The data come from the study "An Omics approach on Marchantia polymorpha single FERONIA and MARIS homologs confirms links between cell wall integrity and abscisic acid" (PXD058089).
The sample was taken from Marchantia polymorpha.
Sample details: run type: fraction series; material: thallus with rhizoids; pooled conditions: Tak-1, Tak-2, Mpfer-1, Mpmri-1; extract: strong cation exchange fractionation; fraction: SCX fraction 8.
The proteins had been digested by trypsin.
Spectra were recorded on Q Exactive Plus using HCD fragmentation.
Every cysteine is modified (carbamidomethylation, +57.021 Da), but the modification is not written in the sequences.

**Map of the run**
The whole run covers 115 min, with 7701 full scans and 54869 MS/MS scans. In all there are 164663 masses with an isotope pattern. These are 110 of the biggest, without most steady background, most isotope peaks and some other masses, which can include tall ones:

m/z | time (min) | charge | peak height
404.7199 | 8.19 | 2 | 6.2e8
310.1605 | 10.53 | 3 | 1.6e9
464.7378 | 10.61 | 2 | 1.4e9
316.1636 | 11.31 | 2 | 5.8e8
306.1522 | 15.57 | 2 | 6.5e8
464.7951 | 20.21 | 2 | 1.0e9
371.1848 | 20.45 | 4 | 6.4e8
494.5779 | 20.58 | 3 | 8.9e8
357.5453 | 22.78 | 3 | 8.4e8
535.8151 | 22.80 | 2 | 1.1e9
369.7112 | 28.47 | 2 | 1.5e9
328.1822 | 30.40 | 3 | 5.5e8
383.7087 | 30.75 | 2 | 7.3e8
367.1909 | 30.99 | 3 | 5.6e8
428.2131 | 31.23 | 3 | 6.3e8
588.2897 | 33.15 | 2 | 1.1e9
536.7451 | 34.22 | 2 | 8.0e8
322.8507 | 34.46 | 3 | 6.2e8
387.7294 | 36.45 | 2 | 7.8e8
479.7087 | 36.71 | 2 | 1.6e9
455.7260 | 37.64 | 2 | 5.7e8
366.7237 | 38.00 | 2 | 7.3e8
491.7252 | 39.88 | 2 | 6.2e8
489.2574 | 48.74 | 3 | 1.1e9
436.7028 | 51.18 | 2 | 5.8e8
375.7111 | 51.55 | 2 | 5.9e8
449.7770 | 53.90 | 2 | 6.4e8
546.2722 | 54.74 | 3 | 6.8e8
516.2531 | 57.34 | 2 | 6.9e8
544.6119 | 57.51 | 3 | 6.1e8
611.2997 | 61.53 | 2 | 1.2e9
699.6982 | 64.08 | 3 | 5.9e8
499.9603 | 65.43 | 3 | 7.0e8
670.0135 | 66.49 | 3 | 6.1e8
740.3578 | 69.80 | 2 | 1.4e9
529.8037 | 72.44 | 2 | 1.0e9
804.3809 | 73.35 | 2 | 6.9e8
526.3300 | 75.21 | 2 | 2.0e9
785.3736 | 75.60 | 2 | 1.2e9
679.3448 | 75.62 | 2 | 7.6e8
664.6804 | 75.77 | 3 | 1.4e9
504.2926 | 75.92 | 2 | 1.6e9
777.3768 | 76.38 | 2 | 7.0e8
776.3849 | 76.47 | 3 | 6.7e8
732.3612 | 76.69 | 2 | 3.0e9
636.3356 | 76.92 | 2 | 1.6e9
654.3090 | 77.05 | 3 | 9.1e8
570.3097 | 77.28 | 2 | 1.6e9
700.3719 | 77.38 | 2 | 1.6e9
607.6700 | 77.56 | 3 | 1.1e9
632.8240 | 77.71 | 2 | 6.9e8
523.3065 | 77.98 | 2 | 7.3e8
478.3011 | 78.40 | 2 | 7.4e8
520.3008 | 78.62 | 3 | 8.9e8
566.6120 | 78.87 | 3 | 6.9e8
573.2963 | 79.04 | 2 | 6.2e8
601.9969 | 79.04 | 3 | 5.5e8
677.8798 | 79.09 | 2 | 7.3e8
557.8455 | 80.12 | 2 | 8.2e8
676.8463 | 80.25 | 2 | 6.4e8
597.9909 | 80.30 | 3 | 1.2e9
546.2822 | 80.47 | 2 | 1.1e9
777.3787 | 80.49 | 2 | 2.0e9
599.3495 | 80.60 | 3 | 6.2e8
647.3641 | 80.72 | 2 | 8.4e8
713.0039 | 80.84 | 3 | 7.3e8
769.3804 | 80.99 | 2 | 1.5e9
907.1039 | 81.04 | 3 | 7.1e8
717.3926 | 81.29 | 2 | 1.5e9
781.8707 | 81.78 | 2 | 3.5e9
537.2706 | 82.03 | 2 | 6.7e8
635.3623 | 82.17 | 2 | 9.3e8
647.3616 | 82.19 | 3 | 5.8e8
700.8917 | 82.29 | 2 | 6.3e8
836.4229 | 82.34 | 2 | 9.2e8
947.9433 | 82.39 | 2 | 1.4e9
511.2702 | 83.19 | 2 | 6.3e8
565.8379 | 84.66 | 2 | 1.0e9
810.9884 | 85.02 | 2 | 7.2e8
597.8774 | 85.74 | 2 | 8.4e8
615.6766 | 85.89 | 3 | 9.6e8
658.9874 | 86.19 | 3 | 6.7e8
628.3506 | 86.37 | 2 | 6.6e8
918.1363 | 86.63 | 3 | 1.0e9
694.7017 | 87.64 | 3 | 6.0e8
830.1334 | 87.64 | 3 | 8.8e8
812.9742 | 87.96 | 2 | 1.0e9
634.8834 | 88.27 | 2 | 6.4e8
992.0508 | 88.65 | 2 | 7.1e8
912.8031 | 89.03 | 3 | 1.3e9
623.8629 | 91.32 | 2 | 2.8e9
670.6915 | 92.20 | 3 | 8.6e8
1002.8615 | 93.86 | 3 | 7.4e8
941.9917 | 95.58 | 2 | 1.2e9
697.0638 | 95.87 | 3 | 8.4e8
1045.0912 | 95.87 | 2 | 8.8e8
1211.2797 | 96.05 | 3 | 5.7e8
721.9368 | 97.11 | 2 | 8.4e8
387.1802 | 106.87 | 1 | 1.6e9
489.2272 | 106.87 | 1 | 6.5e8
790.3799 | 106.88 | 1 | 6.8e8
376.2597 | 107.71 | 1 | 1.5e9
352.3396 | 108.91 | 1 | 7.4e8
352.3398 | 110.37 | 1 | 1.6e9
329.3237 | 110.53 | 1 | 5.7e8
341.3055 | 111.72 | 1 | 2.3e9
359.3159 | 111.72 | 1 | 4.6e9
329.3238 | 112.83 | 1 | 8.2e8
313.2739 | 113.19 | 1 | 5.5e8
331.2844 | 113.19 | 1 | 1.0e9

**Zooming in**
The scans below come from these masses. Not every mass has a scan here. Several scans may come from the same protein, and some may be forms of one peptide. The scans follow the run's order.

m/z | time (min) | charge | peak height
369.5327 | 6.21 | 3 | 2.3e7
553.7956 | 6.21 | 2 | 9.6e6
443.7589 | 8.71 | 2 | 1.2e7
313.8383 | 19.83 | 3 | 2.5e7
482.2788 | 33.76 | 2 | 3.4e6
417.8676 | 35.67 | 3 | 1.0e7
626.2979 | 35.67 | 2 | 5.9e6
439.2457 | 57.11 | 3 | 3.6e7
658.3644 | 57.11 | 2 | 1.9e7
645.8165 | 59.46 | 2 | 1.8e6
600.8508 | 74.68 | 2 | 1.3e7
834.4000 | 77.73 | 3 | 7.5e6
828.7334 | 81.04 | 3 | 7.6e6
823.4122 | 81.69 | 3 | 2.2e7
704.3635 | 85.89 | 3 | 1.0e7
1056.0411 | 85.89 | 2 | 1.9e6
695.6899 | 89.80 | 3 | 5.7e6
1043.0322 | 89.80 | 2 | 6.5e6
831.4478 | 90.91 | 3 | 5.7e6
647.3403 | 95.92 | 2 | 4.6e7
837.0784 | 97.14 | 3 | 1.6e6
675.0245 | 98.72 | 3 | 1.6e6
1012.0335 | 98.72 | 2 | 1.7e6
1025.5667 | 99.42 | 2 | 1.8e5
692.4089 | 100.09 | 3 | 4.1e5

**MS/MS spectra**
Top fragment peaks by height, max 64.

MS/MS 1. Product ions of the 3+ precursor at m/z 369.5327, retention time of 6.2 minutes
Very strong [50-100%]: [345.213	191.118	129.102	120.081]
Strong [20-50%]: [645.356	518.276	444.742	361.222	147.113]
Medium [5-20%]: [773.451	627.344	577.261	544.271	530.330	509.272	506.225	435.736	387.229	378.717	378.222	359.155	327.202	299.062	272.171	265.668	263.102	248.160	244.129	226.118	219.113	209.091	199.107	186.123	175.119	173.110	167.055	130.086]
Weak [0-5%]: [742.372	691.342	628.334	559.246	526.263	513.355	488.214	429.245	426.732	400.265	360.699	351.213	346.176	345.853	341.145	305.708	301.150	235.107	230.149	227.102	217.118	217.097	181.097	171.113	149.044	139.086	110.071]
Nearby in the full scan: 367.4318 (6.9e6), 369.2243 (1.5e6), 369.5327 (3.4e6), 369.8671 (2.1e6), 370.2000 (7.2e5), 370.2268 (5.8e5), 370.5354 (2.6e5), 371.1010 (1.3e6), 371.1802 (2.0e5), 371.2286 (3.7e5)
Fragment matches: 147.113 y1 | 248.160 y2 | 345.213 y3 | 173.110 y3++ | 530.330 y5 | 265.668 y5++ | 645.356 y6 | 773.451 y7 | 387.229 y7++ | 444.742 y8++ | 518.276 y9++ | 345.853 y9+++ | 219.113 b2 | 577.261 b5 | 129.102 y1-H2O | 130.086 y1-NH3 | 230.149 y2-H2O | 327.202 y3-H2O | 627.344 y6-H2O | 628.334 y6-NH3 | 378.222 y7-H2O++ | 378.717 y7-NH3++ | 435.736 y8-H2O++ | 509.272 y9-H2O++ | 559.246 b5-H2O | 191.118 a2 | 171.113 internal PT-CO | 181.097 internal PT-H2O | 186.123 internal GK | 199.107 internal PT | 235.107 internal FD-CO | 244.129 internal DK | 263.102 internal FD | 301.150 internal KDG | 359.155 internal DKD | 429.245 internal KDGK | 506.225 internal FDKD | 120.081 immonium F
Interpretation: AFDKDGKPTK
How sure: 99%
Source protein: glycine--tRNA ligase (AXG93_4804s1110, A0A176VQ75)

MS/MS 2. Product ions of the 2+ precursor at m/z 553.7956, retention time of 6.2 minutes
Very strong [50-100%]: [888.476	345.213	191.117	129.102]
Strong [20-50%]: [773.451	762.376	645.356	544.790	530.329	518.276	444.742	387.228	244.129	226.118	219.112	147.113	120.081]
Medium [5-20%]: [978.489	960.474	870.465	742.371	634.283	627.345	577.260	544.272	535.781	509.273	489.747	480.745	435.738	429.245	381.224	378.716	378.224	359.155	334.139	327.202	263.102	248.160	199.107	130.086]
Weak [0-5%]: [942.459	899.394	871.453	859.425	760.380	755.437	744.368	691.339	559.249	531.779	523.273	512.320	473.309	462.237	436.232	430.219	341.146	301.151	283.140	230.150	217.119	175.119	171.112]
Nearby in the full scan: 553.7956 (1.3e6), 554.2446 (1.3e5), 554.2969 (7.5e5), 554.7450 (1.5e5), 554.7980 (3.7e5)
The same neutral mass as scan 1, in a different charge state and at about the same time. Recurring here: that scan's y2, y3, y5, y6, y7, y7++, y8++ and y9++.
Fragment matches: 147.113 y1 | 248.160 y2 | 345.213 y3 | 473.309 y4 | 530.329 y5 | 645.356 y6 | 773.451 y7 | 387.228 y7++ | 888.476 y8 | 444.742 y8++ | 518.276 y9++ | 219.112 b2 | 334.139 b3 | 462.237 b4 | 577.260 b5 | 634.283 b6 | 762.376 b7 | 859.425 b8 | 430.219 b8++ | 960.474 b9 | 480.745 b9++ | 129.102 y1-H2O | 130.086 y1-NH3 | 230.150 y2-H2O | 327.202 y3-H2O | 512.320 y5-H2O | 627.345 y6-H2O | 755.437 y7-H2O | 378.224 y7-H2O++ | 378.716 y7-NH3++ | 870.465 y8-H2O | 871.453 y8-NH3 | 435.738 y8-H2O++ | 436.232 y8-NH3++ | 509.273 y9-H2O++ | 559.249 b5-H2O | 744.368 b7-H2O | 942.459 b9-H2O | 191.117 a2 | 544.790 prec-H2O++ | 171.112 internal PT-CO | 199.107 internal PT | 244.129 internal DK | 263.102 internal FD | 301.151 internal KDG | 359.155 internal DKD | 429.245 internal KDGK | 120.081 immonium F
Interpretation: AFDKDGKPTK
How sure: 99%
Source protein: glycine--tRNA ligase (AXG93_4804s1110, A0A176VQ75)

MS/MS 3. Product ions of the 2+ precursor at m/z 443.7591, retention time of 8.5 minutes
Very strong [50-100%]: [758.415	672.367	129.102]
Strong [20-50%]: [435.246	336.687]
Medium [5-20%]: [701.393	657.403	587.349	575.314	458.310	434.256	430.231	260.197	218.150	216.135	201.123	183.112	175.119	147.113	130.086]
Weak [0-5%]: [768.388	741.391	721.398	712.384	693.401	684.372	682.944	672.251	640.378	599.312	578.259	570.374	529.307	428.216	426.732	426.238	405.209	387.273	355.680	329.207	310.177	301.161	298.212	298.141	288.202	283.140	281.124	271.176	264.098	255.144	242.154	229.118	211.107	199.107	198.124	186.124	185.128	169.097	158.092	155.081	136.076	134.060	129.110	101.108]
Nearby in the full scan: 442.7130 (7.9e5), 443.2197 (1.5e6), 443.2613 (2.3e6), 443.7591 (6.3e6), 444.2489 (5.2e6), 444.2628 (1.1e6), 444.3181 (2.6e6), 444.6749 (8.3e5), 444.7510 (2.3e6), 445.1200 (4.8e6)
Fragment matches: 175.119 y1 | 288.202 y2 | 387.273 y3 | 458.310 y4 | 587.349 y5 | 701.393 y6 | 758.415 y7 | 186.124 b2 | 599.312 b6 | 158.092 y1-NH3 | 271.176 y2-NH3 | 684.372 y6-NH3 | 741.391 y7-NH3 | 169.097 b2-NH3 | 283.140 b3-NH3 | 101.108 a1 | 435.246 prec-NH3++
Interpretation: KGNEAVLR
How sure: 99%
Source protein: glycine--tRNA ligase (AXG93_4804s1110, A0A176VQ75)

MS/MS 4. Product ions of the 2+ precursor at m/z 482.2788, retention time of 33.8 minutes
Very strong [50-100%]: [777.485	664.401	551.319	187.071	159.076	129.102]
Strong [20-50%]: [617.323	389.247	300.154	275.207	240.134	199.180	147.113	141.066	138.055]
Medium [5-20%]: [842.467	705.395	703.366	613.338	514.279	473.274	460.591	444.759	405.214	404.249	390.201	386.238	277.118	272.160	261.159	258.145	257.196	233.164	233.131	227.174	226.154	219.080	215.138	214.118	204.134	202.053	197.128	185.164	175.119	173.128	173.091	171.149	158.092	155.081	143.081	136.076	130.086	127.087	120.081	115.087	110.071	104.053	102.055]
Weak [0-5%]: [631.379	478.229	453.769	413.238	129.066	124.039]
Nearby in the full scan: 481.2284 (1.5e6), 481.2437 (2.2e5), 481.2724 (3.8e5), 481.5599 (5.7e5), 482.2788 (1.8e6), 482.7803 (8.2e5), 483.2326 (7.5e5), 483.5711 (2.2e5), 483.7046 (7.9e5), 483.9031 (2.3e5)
Fragment matches: 147.113 y1 | 275.207 y2 | 404.249 y3 | 551.319 y4 | 664.401 y5 | 777.485 y6 | 389.247 y6++ | 453.769 y7++ | 187.071 b2 | 300.154 b3 | 413.238 b4 | 129.102 y1-H2O | 130.086 y1-NH3 | 257.196 y2-H2O | 386.238 y3-H2O | 444.759 y7-H2O++ | 159.076 a2 | 272.160 a3 | 473.274 prec-H2O++ | 199.180 internal II-CO | 227.174 internal II | 233.164 internal IF-CO | 240.134 internal EK-H2O | 258.145 internal EK | 261.159 internal IF | 277.118 internal FE | 390.201 internal IFE | 405.214 internal FEK | 102.055 immonium E | 120.081 immonium F
Interpretation: GEIIFEKK
How sure: 99%
Source protein: 50S ribosomal protein L31 (AXG93_167s1390, A0A176WNA1)

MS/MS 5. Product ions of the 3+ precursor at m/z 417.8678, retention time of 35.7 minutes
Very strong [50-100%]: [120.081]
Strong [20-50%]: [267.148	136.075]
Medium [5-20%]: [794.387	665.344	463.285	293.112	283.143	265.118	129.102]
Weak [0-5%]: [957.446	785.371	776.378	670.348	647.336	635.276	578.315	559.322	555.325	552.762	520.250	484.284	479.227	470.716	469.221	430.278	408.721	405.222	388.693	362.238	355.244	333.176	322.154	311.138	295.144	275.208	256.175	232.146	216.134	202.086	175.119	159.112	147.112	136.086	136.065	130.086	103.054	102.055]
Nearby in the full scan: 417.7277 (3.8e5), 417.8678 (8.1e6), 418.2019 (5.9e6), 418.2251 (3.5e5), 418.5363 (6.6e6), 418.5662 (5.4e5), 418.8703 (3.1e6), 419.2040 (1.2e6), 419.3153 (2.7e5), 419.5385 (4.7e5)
Fragment matches: 147.112 y1 | 275.208 y2 | 362.238 y3 | 463.285 y4 | 232.146 y4++ | 578.315 y5 | 665.344 y6 | 333.176 y6++ | 794.387 y7 | 957.446 y8 | 479.227 y8++ | 552.762 y9++ | 295.144 b2 | 129.102 y1-H2O | 130.086 y1-NH3 | 647.336 y6-H2O | 776.378 y7-H2O | 388.693 y7-H2O++ | 470.716 y8-NH3++ | 267.148 a2 | 216.134 internal SK | 265.118 internal YE-CO | 283.143 internal FY-CO | 293.112 internal YE | 311.138 internal FY | 102.055 immonium E | 120.081 immonium F | 136.075 immonium Y
Interpretation: FFYESDTSKK
How sure: 99%
Source protein: glycine--tRNA ligase (AXG93_4804s1110, A0A176VQ75)
Probable co-eluting peptide: RVVEADDFM[Oxidation]R [z=3] - 175.119 y1 | 256.175 b2 | 322.154 y2 | 355.244 b3 | 469.221 y3 | 484.284 b4 | 555.325 b5 | 670.348 b6 | 785.371 b7

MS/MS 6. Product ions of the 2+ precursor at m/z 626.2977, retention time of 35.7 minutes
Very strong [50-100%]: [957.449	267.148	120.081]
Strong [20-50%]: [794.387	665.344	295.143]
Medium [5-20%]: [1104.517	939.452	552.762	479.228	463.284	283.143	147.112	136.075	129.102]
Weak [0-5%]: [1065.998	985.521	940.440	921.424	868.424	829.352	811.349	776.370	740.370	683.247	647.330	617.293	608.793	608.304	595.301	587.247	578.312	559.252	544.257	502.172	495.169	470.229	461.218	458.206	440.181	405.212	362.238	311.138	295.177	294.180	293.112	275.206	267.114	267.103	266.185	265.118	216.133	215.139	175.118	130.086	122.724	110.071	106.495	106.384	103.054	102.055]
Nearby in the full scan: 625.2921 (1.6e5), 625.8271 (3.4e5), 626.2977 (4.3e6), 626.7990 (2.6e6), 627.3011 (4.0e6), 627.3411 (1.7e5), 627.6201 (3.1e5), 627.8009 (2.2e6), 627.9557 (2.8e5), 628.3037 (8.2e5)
The same neutral mass as scan 5, in a different charge state and at about the same time. Recurring here: that scan's y3, y4, y5, y6, y7, y8, y8++ and y9++.
Fragment matches: 147.112 y1 | 275.206 y2 | 362.238 y3 | 463.284 y4 | 578.312 y5 | 665.344 y6 | 794.387 y7 | 957.449 y8 | 479.228 y8++ | 1104.517 y9 | 552.762 y9++ | 295.143 b2 | 458.206 b3 | 587.247 b4 | 129.102 y1-H2O | 130.086 y1-NH3 | 647.330 y6-H2O | 776.370 y7-H2O | 267.148 a2 | 559.252 a4 | 617.293 prec-H2O++ | 216.133 internal SK | 265.118 internal YE-CO | 283.143 internal FY-CO | 293.112 internal YE | 311.138 internal FY | 440.181 internal FYE | 495.169 internal YESD | 102.055 immonium E | 120.081 immonium F | 136.075 immonium Y
Interpretation: FFYESDTSKK
How sure: 99%
Source protein: glycine--tRNA ligase (AXG93_4804s1110, A0A176VQ75)

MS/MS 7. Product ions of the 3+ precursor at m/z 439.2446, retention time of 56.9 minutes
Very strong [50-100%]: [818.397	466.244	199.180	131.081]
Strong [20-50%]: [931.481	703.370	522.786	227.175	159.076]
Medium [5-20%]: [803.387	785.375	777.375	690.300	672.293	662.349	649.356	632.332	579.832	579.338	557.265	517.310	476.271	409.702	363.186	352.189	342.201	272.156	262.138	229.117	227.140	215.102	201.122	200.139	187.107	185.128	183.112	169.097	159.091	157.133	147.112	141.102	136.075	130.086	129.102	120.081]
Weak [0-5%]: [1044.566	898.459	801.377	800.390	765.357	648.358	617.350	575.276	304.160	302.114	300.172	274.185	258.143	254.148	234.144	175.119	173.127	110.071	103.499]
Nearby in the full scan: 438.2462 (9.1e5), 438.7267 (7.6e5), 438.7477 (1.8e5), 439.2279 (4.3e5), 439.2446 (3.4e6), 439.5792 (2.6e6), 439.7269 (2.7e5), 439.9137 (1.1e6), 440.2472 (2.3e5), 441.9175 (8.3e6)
Fragment matches: 147.112 y1 | 262.138 y2 | 517.310 y4 | 632.332 y5 | 703.370 y6 | 352.189 y6++ | 818.397 y7 | 409.702 y7++ | 931.481 y8 | 466.244 y8++ | 1044.566 y9 | 522.786 y9++ | 159.076 b2 | 272.156 b3 | 129.102 y1-H2O | 130.086 y1-NH3 | 800.390 y7-H2O | 801.377 y7-NH3 | 254.148 b3-H2O | 131.081 a2 | 157.133 internal AL-CO | 185.128 internal AL | 199.180 internal LL-CO | 201.122 internal LD-CO | 227.175 internal LL | 229.117 internal LD | 342.201 internal LLD
Interpretation: SALLLDADRVDK
How sure: 99%
Source protein: 50S ribosomal protein L31 (AXG93_167s1390, A0A176WNA1)
Probable co-eluting peptide: VDWLTDK [z=2] - 215.102 b2 | 363.186 y3 | 476.271 y4 | 662.349 y5 | 777.375 y6

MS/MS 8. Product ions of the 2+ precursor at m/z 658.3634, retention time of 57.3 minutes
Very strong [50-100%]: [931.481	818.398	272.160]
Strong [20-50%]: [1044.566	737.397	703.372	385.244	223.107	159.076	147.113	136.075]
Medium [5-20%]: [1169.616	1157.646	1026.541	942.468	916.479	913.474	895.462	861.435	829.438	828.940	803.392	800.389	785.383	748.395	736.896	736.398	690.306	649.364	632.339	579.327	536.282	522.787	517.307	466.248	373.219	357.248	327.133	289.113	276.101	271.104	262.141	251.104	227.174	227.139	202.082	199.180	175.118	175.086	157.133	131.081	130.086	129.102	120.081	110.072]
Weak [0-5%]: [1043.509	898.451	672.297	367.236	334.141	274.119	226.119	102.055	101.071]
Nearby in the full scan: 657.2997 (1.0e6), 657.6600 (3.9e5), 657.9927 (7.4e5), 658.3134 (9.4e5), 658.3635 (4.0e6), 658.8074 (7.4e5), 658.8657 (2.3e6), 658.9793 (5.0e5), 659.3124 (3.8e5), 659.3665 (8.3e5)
The same neutral mass as scan 7, in a different charge state and at about the same time. Recurring here: that scan's y4, y5, y6, y7, y8, y8++, y9 and y9++.
Fragment matches: 147.113 y1 | 262.141 y2 | 517.307 y4 | 632.339 y5 | 703.372 y6 | 818.398 y7 | 931.481 y8 | 466.248 y8++ | 1044.566 y9 | 522.787 y9++ | 1157.646 y10 | 579.327 y10++ | 159.076 b2 | 272.160 b3 | 385.244 b4 | 1169.616 b11 | 129.102 y1-H2O | 130.086 y1-NH3 | 800.389 y7-H2O | 913.474 y8-H2O | 367.236 b4-H2O | 131.081 a2 | 357.248 a4 | 649.364 prec-H2O++ | 199.180 internal LL-CO | 227.174 internal LL
Interpretation: SALLLDADRVDK
How sure: 99%
Source protein: 50S ribosomal protein L31 (AXG93_167s1390, A0A176WNA1)

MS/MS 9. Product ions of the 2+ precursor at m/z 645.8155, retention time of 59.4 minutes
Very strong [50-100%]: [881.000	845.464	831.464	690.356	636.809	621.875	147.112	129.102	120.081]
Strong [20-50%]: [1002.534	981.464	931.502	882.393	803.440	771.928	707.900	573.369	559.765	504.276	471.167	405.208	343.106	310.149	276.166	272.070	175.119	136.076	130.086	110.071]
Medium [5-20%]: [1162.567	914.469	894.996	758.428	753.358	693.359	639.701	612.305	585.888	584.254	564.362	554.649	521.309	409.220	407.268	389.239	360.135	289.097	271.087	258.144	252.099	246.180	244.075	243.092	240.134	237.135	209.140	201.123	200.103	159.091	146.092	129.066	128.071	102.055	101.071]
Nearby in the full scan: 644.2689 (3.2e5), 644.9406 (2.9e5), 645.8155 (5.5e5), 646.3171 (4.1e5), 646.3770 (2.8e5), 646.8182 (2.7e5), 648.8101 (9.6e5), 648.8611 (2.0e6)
Fragment matches: 175.119 y1 | 276.166 y2 | 405.208 y3 | 504.276 y4 | 690.356 y5 | 803.440 y6 | 931.502 y7 | 1002.534 y8 | 1162.567 y9 | 289.097 b2 | 360.135 b3 | 914.469 y7-NH3 | 271.087 b2-H2O | 272.070 b2-NH3 | 343.106 b3-NH3 | 471.167 b4-NH3 | 584.254 b5-NH3 | 101.071 a1 | 636.809 prec-H2O++ | 102.055 immonium E | 159.091 immonium W
Interpretation: QCAQLWVETR
How sure: 99%
Source protein: glycine--tRNA ligase (AXG93_4804s1110, A0A176VQ75)

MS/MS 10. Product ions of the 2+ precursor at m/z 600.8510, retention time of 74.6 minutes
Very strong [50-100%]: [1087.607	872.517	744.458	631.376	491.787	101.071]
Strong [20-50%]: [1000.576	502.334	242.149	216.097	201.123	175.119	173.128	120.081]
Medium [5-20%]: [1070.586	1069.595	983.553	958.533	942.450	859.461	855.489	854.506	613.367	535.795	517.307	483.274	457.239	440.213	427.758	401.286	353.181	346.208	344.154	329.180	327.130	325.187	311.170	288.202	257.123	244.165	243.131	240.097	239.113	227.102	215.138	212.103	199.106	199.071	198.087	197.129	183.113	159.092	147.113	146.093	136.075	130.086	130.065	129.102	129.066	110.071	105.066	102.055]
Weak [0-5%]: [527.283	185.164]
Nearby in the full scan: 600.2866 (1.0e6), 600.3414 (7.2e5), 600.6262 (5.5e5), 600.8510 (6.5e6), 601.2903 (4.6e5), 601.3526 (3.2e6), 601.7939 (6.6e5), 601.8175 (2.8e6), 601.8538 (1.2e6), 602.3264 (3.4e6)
Fragment matches: 175.119 y1 | 288.202 y2 | 401.286 y3 | 502.334 y4 | 631.376 y5 | 744.458 y6 | 872.517 y7 | 1000.576 y8 | 1087.607 y9 | 201.123 b2 | 329.180 b3 | 457.239 b4 | 613.367 y5-H2O | 854.506 y7-H2O | 855.489 y7-NH3 | 427.758 y7-H2O++ | 983.553 y8-NH3 | 491.787 y8-H2O++ | 1069.595 y9-H2O | 1070.586 y9-NH3 | 535.795 y9-NH3++ | 183.113 b2-H2O | 311.170 b3-H2O | 440.213 b4-NH3 | 173.128 a2 | 197.129 internal TL-H2O | 198.087 internal SQ-H2O | 215.138 internal TL | 216.097 internal SQ | 242.149 internal QI | 243.131 internal IE | 257.123 internal QQ | 344.154 internal SQQ | 101.071 immonium Q | 102.055 immonium E
Interpretation: ISQQIETLLR
How sure: 99%
Source protein: RING-type E3 ubiquitin transferase (AXG93_2294s1180, A0A176WGY8)

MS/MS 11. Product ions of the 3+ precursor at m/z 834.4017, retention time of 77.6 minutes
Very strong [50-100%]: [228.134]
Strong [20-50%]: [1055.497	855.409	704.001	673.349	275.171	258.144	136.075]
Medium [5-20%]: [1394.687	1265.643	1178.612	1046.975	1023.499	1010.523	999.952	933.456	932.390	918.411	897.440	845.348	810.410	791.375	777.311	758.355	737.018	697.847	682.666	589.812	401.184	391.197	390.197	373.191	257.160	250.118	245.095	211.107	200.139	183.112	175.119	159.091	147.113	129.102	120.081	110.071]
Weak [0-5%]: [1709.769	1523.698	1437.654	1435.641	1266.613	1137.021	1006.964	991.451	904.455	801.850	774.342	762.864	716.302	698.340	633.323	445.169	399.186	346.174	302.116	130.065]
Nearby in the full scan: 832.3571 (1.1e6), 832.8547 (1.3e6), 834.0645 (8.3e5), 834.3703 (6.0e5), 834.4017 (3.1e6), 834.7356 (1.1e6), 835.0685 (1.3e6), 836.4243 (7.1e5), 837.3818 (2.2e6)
Fragment matches: 147.113 y1 | 275.171 y2 | 390.197 y3 | 673.349 y6 | 810.410 y7 | 897.440 y8 | 1010.523 y9 | 1178.612 y11 | 589.812 y11++ | 1265.643 y12 | 633.323 y12++ | 1394.687 y13 | 697.847 y13++ | 855.409 y15++ | 933.456 y17++ | 1006.964 y18++ | 1055.497 y19++ | 704.001 y19+++ | 1137.021 y20++ | 758.355 y20+++ | 228.134 b2 | 391.197 b3 | 791.375 b7 | 129.102 y1-H2O | 257.160 y2-H2O | 258.144 y2-NH3 | 1023.499 y19-CH4SO++ | 211.107 b2-NH3 | 373.191 b3-H2O | 774.342 b7-NH3 | 200.139 a2 | 245.095 internal PM[Oxidation] | 302.116 internal PM[Oxidation]G | 399.186 internal PSVD | 401.184 internal PM[Oxidation]GV | 445.169 internal WEE | 716.302 internal PM[Oxidation]GVWE | 110.071 immonium H | 136.075 immonium Y | 159.091 immonium W
Interpretation: LNYPM[Oxidation]GVWEESPALSHPSVDQK selected as M+1
How sure: 98%
Source protein: glycine--tRNA ligase (AXG93_4804s1110, A0A176VQ75)

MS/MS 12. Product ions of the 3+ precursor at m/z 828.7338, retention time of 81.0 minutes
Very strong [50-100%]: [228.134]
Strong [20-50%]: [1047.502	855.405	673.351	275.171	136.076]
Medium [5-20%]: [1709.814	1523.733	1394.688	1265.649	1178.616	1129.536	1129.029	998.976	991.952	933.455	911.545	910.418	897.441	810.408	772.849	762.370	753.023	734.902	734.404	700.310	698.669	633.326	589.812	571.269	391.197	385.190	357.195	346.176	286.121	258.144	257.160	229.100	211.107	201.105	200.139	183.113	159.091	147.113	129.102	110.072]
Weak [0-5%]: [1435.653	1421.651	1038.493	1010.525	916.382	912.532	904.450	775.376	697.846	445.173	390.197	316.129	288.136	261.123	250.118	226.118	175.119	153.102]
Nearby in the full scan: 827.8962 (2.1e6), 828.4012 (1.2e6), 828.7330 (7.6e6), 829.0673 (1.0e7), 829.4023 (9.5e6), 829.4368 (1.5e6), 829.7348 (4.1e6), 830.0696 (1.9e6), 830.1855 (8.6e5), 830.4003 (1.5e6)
Fragment matches: 147.113 y1 | 275.171 y2 | 390.197 y3 | 673.351 y6 | 810.408 y7 | 897.441 y8 | 1010.525 y9 | 1178.616 y11 | 589.812 y11++ | 1265.649 y12 | 633.326 y12++ | 1394.688 y13 | 697.846 y13++ | 1523.733 y14 | 762.370 y14++ | 1709.814 y15 | 855.405 y15++ | 933.455 y17++ | 998.976 y18++ | 1047.502 y19++ | 698.669 y19+++ | 1129.029 y20++ | 753.023 y20+++ | 228.134 b2 | 391.197 b3 | 775.376 b7 | 129.102 y1-H2O | 257.160 y2-H2O | 258.144 y2-NH3 | 1038.493 y19-H2O++ | 211.107 b2-NH3 | 200.139 a2 | 201.105 internal PM-CO | 229.100 internal PM | 261.123 internal YP | 286.121 internal PMG | 288.136 internal MGV | 316.129 internal WE | 385.190 internal PMGV | 445.173 internal WEE | 571.269 internal PMGVW | 700.310 internal PMGVWE | 110.072 immonium H | 136.076 immonium Y | 159.091 immonium W | 1129.536 y20++ isotope
Interpretation: LNYPMGVWEESPALSHPSVDQK
How sure: 99%
Source protein: glycine--tRNA ligase (AXG93_4804s1110, A0A176VQ75)

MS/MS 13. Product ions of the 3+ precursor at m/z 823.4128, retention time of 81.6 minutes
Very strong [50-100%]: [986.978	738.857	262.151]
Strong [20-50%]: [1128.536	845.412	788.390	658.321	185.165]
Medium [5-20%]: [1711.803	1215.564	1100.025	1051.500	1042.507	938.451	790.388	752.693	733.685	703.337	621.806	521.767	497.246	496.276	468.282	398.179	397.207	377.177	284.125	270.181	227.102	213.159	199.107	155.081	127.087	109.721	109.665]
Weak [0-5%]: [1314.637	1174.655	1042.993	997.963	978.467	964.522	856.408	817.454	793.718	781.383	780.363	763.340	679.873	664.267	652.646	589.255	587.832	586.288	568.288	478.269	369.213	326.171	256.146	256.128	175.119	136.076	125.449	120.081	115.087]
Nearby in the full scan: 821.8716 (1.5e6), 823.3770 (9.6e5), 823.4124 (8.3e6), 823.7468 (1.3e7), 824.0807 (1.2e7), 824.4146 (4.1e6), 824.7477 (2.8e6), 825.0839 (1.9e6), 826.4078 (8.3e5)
Fragment matches: 175.119 y1 | 262.151 y2 | 377.177 y3 | 589.255 y5 | 521.767 y9++ | 586.288 y10++ | 621.806 y11++ | 703.337 y12++ | 738.857 y13++ | 788.390 y14++ | 845.412 y15++ | 938.451 y16++ | 986.978 y17++ | 1051.500 y18++ | 1100.025 y19++ | 733.685 y19+++ | 1128.536 y20++ | 752.693 y20+++ | 790.388 y21+++ | 213.159 b2 | 270.181 b3 | 496.276 b5 | 978.467 y17-NH3++ | 1042.993 y18-NH3++ | 478.269 b5-H2O | 185.165 a2 | 468.282 a5 | 127.087 internal GP-CO | 155.081 internal GP | 199.107 internal PE-CO | 227.102 internal PE | 284.125 internal GPE | 397.207 internal LGPE | 398.179 internal PWN | 497.246 internal PWNV | 568.288 internal PWNVA | 136.076 immonium Y
Interpretation: VLGPEPWNVAYAEPSIRPDDSR
How sure: 99%
Source protein: glycine--tRNA ligase (AXG93_4804s1110, A0A176VQ75)

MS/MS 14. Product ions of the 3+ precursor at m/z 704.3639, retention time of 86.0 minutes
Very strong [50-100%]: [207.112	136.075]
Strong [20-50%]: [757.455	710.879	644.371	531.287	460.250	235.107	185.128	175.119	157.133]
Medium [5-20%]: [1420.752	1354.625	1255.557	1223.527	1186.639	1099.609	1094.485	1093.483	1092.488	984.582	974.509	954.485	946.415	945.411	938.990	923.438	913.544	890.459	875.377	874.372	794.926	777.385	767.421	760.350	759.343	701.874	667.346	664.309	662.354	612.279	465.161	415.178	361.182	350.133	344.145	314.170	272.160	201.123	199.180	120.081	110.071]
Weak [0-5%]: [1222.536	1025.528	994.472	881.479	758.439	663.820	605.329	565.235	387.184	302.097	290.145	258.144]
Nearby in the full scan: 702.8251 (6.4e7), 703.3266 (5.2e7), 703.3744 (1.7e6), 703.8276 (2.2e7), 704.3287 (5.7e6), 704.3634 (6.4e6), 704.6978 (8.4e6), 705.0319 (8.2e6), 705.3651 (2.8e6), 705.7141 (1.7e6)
Fragment matches: 175.119 y1 | 290.145 y2 | 361.182 y3 | 460.250 y4 | 531.287 y5 | 644.371 y6 | 757.455 y7 | 913.544 y9 | 984.582 y10 | 1099.609 y11 | 1186.639 y12 | 662.354 y13++ | 1420.752 y14 | 710.879 y14++ | 767.421 y15++ | 881.479 y17++ | 938.990 y18++ | 974.509 y19++ | 235.107 b2 | 350.133 b3 | 465.161 b4 | 1255.557 b12 | 1354.625 b13 | 701.874 y14-H2O++ | 207.112 a2 | 157.133 internal LA-CO | 185.128 internal LA | 302.097 internal ADD | 344.145 internal DDI | 415.178 internal ADDI | 565.235 internal PHSDAG | 110.071 immonium H | 136.075 immonium Y
Interpretation: YADDILPHSDAGVLLAVADR
How sure: 99%
Source protein: glycine--tRNA ligase (AXG93_4804s1110, A0A176VQ75)

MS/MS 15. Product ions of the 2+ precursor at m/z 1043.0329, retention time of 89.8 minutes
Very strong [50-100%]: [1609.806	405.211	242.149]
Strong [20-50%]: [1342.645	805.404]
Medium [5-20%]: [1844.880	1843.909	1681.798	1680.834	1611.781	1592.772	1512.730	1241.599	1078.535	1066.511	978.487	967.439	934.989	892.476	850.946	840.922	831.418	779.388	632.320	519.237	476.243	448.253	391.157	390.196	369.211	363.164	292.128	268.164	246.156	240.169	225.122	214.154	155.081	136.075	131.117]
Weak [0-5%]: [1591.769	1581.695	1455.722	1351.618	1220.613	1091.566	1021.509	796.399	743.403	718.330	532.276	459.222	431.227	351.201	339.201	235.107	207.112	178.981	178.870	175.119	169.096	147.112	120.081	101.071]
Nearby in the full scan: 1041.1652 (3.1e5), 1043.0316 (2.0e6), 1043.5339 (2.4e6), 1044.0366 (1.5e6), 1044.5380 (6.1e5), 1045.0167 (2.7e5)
Fragment matches: 147.112 y1 | 390.196 y3 | 519.237 y4 | 632.320 y5 | 779.388 y6 | 892.476 y7 | 1021.509 y8 | 1078.535 y9 | 1241.599 y10 | 1342.645 y11 | 1455.722 y12 | 1609.806 y14 | 805.404 y14++ | 1680.834 y15 | 840.922 y15++ | 1843.909 y16 | 242.149 b2 | 405.211 b3 | 476.243 b4 | 743.403 b7 | 1592.772 y14-NH3 | 796.399 y14-H2O++ | 225.122 b2-NH3 | 459.222 b4-NH3 | 214.154 a2 | 448.253 a4 | 155.081 internal PG | 169.096 internal AP | 207.112 internal YA-CO | 235.107 internal YA | 268.164 internal PGI | 292.128 internal QY | 339.201 internal APGI | 363.164 internal QYA | 369.211 internal PGIT | 532.276 internal PGITY | 101.071 immonium Q | 120.081 immonium F | 136.075 immonium Y
Interpretation: IQYAPGITYGELFLENEK
How sure: 99%
Source protein: glycine--tRNA ligase (AXG93_4804s1110, A0A176VQ75)

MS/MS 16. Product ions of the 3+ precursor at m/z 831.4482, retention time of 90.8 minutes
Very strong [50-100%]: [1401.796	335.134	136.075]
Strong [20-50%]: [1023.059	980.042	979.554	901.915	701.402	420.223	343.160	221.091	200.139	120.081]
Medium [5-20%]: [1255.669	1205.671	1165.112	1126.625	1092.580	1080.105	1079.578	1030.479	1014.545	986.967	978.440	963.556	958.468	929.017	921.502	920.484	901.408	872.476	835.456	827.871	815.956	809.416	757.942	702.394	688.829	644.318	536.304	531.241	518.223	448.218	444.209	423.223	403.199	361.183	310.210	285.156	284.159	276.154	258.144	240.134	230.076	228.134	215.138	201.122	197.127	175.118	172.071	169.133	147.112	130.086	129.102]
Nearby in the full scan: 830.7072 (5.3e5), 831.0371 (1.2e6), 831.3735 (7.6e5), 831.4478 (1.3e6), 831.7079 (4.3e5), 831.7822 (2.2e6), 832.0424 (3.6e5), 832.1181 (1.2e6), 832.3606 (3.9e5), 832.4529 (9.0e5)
Fragment matches: 147.112 y1 | 276.154 y2 | 423.223 y3 | 536.304 y4 | 835.456 y7 | 963.556 y8 | 1092.580 y9 | 1205.671 y10 | 1401.796 y12 | 701.402 y12++ | 757.942 y13++ | 872.476 y15++ | 929.017 y16++ | 1023.059 y18++ | 221.091 b2 | 335.134 b3 | 448.218 b4 | 978.440 b9 | 129.102 y1-H2O | 130.086 y1-NH3 | 258.144 y2-H2O | 1014.545 y18-NH3++ | 518.223 b5-NH3 | 420.223 a4 | 169.133 internal PV-CO | 172.071 internal GN | 197.127 internal PV | 200.139 internal NL-CO | 201.122 internal LS | 215.138 internal TL | 228.134 internal NL | 230.076 internal ND | 285.156 internal GNL | 310.210 internal IPV | 343.160 internal LND | 444.209 internal TLND | 120.081 immonium F | 136.075 immonium Y
Interpretation: YGNLSTLNDIPVLEKGEIIFEK
How sure: 99%
Source protein: 50S ribosomal protein L31 (AXG93_167s1390, A0A176WNA1)

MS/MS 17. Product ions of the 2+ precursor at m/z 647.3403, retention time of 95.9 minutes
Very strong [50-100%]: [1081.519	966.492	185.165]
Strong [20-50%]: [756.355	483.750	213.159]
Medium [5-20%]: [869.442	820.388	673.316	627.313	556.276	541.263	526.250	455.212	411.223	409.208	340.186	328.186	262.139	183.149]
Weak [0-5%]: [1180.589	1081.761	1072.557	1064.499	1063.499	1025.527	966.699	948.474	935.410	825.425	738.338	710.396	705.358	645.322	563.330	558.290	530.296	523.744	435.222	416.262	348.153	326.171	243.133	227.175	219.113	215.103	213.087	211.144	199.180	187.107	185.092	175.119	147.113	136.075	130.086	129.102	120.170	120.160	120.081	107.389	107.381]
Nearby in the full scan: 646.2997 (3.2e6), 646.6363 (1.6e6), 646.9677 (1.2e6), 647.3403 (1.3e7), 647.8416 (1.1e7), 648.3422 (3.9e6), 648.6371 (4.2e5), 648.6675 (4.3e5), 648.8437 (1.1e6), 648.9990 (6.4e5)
Fragment matches: 147.113 y1 | 262.139 y2 | 409.208 y3 | 556.276 y4 | 627.313 y5 | 756.355 y6 | 869.442 y7 | 435.222 y7++ | 966.492 y8 | 483.750 y8++ | 1081.519 y9 | 541.263 y9++ | 1180.589 y10 | 213.159 b2 | 328.186 b3 | 129.102 y1-H2O | 130.086 y1-NH3 | 738.338 y6-H2O | 948.474 y8-H2O | 1063.499 y9-H2O | 1064.499 y9-NH3 | 185.165 a2 | 183.149 internal PL-CO | 185.092 internal DP-CO | 187.107 internal VD-CO | 211.144 internal PL | 213.087 internal DP | 215.103 internal VD | 219.113 internal AF | 243.133 internal LE | 326.171 internal DPL | 340.186 internal PLE | 348.153 internal EAF | 411.223 internal PLEA | 455.212 internal DPLE | 558.290 internal PLEAF | 705.358 internal PLEAFF | 120.081 immonium F
Interpretation: LVDPLEAFFDK
How sure: 99%
Source protein: glycine--tRNA ligase (AXG93_4804s1110, A0A176VQ75)

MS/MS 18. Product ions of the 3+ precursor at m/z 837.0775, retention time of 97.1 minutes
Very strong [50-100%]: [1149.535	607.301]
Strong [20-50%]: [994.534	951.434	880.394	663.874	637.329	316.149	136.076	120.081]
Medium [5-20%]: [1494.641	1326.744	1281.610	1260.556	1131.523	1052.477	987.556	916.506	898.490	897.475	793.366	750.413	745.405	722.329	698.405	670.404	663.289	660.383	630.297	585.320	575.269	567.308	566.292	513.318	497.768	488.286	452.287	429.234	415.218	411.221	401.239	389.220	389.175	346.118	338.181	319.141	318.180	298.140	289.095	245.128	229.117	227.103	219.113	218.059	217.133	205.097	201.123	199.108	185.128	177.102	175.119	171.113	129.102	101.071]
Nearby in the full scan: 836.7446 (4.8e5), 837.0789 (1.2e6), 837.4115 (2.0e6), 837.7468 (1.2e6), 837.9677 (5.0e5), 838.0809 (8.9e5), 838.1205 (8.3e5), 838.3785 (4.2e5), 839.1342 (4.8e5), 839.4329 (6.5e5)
Fragment matches: 175.119 y1 | 607.301 y5 | 722.329 y6 | 793.366 y7 | 880.394 y8 | 951.434 y9 | 1052.477 y10 | 1149.535 y11 | 575.269 y11++ | 1494.641 y14 | 229.117 b2 | 316.149 b3 | 429.234 b4 | 585.320 b6 | 698.405 b7 | 916.506 b9 | 1131.523 y11-H2O | 1260.556 y12-NH3 | 630.297 y12-H2O++ | 298.140 b3-H2O | 411.221 b4-H2O | 567.308 b6-H2O | 898.490 b9-H2O | 201.123 a2 | 401.239 a4 | 171.113 internal GL | 177.102 internal FG-CO | 199.108 internal PT | 205.097 internal FG | 217.133 internal PF-CO | 218.059 internal GC | 219.113 internal FA | 245.128 internal PF | 289.095 internal CQ | 318.180 internal GLF | 346.118 internal GCQ | 389.220 internal GLFA | 415.218 internal DSLV | 101.071 immonium Q | 120.081 immonium F
Interpretation: LDSLVGLFAVGCQPTASADPFGMR
How sure: 99%
Source protein: glycine--tRNA ligase (AXG93_4804s1110, A0A176VQ75)

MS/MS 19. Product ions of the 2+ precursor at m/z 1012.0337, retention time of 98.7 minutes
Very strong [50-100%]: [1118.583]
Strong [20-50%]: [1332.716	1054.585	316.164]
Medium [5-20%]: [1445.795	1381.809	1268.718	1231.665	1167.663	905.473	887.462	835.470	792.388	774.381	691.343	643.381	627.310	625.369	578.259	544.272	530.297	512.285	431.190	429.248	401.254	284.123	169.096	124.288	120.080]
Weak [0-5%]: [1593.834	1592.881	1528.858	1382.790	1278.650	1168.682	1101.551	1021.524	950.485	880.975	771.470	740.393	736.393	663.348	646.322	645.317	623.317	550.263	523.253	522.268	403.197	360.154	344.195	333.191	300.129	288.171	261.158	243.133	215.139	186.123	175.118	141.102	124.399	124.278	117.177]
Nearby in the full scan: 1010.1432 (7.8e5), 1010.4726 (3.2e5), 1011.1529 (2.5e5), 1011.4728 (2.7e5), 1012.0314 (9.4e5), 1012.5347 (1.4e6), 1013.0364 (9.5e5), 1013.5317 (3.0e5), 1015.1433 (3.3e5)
Fragment matches: 175.118 y1 | 522.268 y4 | 623.317 y5 | 736.393 y6 | 835.470 y7 | 950.485 y8 | 1021.524 y9 | 1118.583 y10 | 1231.665 y11 | 1332.716 y12 | 1445.795 y13 | 880.975 y16++ | 360.154 b3 | 431.190 b4 | 578.259 b5 | 691.343 b6 | 792.388 b7 | 905.473 b8 | 771.470 y7-CH4SO | 1054.585 y10-CH4SO | 1101.551 y10-NH3 | 1167.663 y11-CH4SO | 1268.718 y12-CH4SO | 1528.858 y14-CH4SO | 774.381 b7-H2O | 887.462 b8-H2O | 403.197 a4 | 550.263 a5 | 663.348 a6 | 141.102 internal PA-CO | 169.096 internal PA | 215.139 internal LT | 261.158 internal FL | 284.123 internal DPA | 316.164 internal PAF | 429.248 internal PAFL | 530.297 internal PAFLT | 643.381 internal PAFLTL | 120.080 immonium F
Interpretation: FDPAFLTLPADVLTTVM[Oxidation]R
How sure: 99%
Source protein: glycine--tRNA ligase (AXG93_4804s1110, A0A176VQ75)

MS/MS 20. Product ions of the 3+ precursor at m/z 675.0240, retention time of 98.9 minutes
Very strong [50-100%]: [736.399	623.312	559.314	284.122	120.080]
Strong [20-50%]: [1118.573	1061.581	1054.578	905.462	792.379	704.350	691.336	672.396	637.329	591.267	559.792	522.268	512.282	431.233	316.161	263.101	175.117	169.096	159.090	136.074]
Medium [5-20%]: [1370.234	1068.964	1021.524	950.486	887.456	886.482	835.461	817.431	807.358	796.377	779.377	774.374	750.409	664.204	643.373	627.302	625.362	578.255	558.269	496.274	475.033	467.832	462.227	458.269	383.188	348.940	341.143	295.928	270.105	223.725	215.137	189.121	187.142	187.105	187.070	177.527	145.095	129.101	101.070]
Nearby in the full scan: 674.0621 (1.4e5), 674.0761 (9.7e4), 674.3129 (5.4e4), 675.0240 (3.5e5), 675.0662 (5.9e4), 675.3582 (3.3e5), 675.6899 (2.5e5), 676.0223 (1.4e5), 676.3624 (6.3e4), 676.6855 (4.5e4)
Same neutral mass as scan 19, in a different charge state and at about the same time. The peaks in common include scan 19's y1, y4, y5, y6, y7, y8, y9 and y10.
Fragment matches: 175.117 y1 | 522.268 y4 | 623.312 y5 | 736.399 y6 | 835.461 y7 | 950.486 y8 | 1021.524 y9 | 1118.573 y10 | 559.792 y10++ | 263.101 b2 | 578.255 b5 | 691.336 b6 | 792.379 b7 | 905.462 b8 | 458.269 y4-CH4SO | 559.314 y5-CH4SO | 672.396 y6-CH4SO | 1054.578 y10-CH4SO | 774.374 b7-H2O | 887.456 b8-H2O | 284.122 internal DPA | 316.161 internal PAF | 383.188 internal PADV | 496.274 internal PADVL | 643.373 internal PAFLTL | 120.080 immonium F
Interpretation: FDPAFLTLPADVLTTVM[Oxidation]R
How sure: 99%
Source protein: glycine--tRNA ligase (AXG93_4804s1110, A0A176VQ75)
Probable co-eluting peptide: TLTEMGITNFVILEATDR [z=3] - 215.137 b2 | 462.227 y4 | 591.267 y5 | 704.350 y6 | 817.431 y7

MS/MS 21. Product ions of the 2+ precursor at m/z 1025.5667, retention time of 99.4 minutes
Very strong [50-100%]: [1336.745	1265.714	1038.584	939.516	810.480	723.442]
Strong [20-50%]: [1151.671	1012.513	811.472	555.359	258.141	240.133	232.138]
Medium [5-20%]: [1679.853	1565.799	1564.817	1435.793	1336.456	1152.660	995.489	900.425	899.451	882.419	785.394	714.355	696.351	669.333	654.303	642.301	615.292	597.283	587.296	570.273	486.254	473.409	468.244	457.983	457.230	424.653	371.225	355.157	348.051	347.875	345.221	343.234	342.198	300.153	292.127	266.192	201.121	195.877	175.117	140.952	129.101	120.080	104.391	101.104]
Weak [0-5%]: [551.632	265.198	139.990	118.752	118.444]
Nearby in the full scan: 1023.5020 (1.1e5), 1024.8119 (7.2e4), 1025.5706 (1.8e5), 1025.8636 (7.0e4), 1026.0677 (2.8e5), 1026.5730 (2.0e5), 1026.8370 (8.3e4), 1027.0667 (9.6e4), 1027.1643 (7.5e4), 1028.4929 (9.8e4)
Fragment matches: 175.117 y1 | 232.138 y2 | 345.221 y3 | 555.359 y5 | 723.442 y7 | 810.480 y8 | 939.516 y9 | 1038.584 y10 | 1151.671 y11 | 1265.714 y12 | 1336.745 y13 | 1435.793 y14 | 1679.853 y16 | 258.141 b3 | 371.225 b4 | 486.254 b5 | 615.292 b6 | 714.355 b7 | 785.394 b8 | 899.451 b9 | 1012.513 b10 | 240.133 b3-H2O | 468.244 b5-H2O | 597.283 b6-H2O | 696.351 b7-H2O | 882.419 b9-NH3 | 995.489 b10-NH3 | 343.234 a4 | 587.296 a6 | 201.121 internal SL | 300.153 internal EVA | 342.198 internal LLD
Interpretation: GSLLDEVANLVESPAPLIGR
How sure: 99%
Source protein: glycine--tRNA ligase (AXG93_4804s1110, A0A176VQ75)

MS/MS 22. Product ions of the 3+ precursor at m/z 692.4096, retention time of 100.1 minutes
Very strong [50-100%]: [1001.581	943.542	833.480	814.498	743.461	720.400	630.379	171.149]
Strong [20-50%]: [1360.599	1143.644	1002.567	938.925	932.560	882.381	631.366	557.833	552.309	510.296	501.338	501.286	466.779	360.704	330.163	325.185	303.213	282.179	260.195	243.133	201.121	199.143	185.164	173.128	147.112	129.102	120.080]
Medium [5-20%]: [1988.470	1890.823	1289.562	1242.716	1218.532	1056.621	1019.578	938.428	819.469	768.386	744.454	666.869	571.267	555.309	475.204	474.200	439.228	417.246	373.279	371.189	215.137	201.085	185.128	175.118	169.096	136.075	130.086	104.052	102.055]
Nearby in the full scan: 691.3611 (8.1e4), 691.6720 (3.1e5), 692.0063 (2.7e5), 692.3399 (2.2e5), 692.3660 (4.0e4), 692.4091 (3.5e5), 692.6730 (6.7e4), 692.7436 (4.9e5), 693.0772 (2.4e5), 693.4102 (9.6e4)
Fragment matches: 147.112 y1 | 260.195 y2 | 373.279 y3 | 501.338 y5 | 630.379 y6 | 743.461 y7 | 814.498 y8 | 943.542 y9 | 1056.621 y10 | 1143.644 y11 | 1242.716 y12 | 819.469 y16++ | 552.309 b5 | 720.400 b7 | 833.480 b8 | 932.560 b9 | 1019.578 b10 | 129.102 y1-H2O | 130.086 y1-NH3 | 1001.581 b10-H2O | 1002.567 b10-NH3 | 169.096 internal PA | 173.128 internal SL-CO | 185.128 internal AI | 201.085 internal EA | 201.121 internal SL | 215.137 internal LE-CO | 243.133 internal LE | 282.179 internal PAI | 325.185 internal PLN | 330.163 internal SLE | 371.189 internal ALEG | 439.228 internal PLNN | 102.055 immonium E
Interpretation: IPLNNPAIVSLEALEGAILK
How sure: 90%
Not ruled out: PILNNPAIVSLEALEGAILK [5%]
These differ by one swap of neighbours.
Source protein: RING-type E3 ubiquitin transferase (AXG93_2294s1180, A0A176WGY8)

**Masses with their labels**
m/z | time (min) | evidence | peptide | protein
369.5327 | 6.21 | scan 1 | AFDKDGKPTK | glycine--tRNA ligase (A0A176VQ75)
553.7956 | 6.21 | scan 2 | AFDKDGKPTK | glycine--tRNA ligase (A0A176VQ75)
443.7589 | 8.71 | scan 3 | KGNEAVLR | glycine--tRNA ligase (A0A176VQ75)
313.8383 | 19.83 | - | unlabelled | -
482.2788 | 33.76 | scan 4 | GEIIFEKK | 50S ribosomal protein L31 (A0A176WNA1)
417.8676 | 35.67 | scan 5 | FFYESDTSKK | glycine--tRNA ligase (A0A176VQ75)
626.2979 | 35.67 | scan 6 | FFYESDTSKK | glycine--tRNA ligase (A0A176VQ75)
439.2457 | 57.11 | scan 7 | SALLLDADRVDK | 50S ribosomal protein L31 (A0A176WNA1)
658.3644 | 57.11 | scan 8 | SALLLDADRVDK | 50S ribosomal protein L31 (A0A176WNA1)
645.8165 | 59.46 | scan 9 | QCAQLWVETR | glycine--tRNA ligase (A0A176VQ75)
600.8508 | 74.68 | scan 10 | ISQQIETLLR | RING-type E3 ubiquitin transferase (A0A176WGY8)
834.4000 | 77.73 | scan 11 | LNYPM[Oxidation]GVWEESPALSHPSVDQK selected as M+1 | glycine--tRNA ligase (A0A176VQ75)
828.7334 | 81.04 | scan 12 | LNYPMGVWEESPALSHPSVDQK | glycine--tRNA ligase (A0A176VQ75)
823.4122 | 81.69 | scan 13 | VLGPEPWNVAYAEPSIRPDDSR | glycine--tRNA ligase (A0A176VQ75)
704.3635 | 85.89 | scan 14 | YADDILPHSDAGVLLAVADR | glycine--tRNA ligase (A0A176VQ75)
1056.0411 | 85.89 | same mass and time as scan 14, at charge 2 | YADDILPHSDAGVLLAVADR | glycine--tRNA ligase (A0A176VQ75)
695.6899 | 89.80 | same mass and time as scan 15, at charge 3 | IQYAPGITYGELFLENEK | glycine--tRNA ligase (A0A176VQ75)
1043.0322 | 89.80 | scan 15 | IQYAPGITYGELFLENEK | glycine--tRNA ligase (A0A176VQ75)
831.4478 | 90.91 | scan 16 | YGNLSTLNDIPVLEKGEIIFEK | 50S ribosomal protein L31 (A0A176WNA1)
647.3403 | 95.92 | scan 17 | LVDPLEAFFDK | glycine--tRNA ligase (A0A176VQ75)
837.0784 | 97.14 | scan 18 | LDSLVGLFAVGCQPTASADPFGMR | glycine--tRNA ligase (A0A176VQ75)
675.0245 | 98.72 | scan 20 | FDPAFLTLPADVLTTVM[Oxidation]R | glycine--tRNA ligase (A0A176VQ75)
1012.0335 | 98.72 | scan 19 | FDPAFLTLPADVLTTVM[Oxidation]R | glycine--tRNA ligase (A0A176VQ75)
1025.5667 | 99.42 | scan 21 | GSLLDEVANLVESPAPLIGR | glycine--tRNA ligase (A0A176VQ75)
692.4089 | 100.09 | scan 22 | IPLNNPAIVSLEALEGAILK | RING-type E3 ubiquitin transferase (A0A176WGY8)

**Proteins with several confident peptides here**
- Scans 1, 2, 3, 5, 6, 9, 11, 12, 13, 14, 15, 17, 18, 19, 20 and 21: 12 peptides of glycine--tRNA ligase (AXG93_4804s1110, A0A176VQ75). These scans cover residues 84-105, 203-220, 296-305, 308-329, 413-422, 578-615, 650-657, 665-674, 774-817 and 963-973 of its 1010 residues.
- Scans 4, 7, 8 and 16: 3 peptides of 50S ribosomal protein L31 (AXG93_167s1390, A0A176WNA1). These scans cover residues 89-100 and 105-127 of its 137 residues.
- Scans 10 and 22: 2 peptides of RING-type E3 ubiquitin transferase (AXG93_2294s1180, A0A176WGY8). These scans cover residues 53-72 and 150-159 of its 853 residues.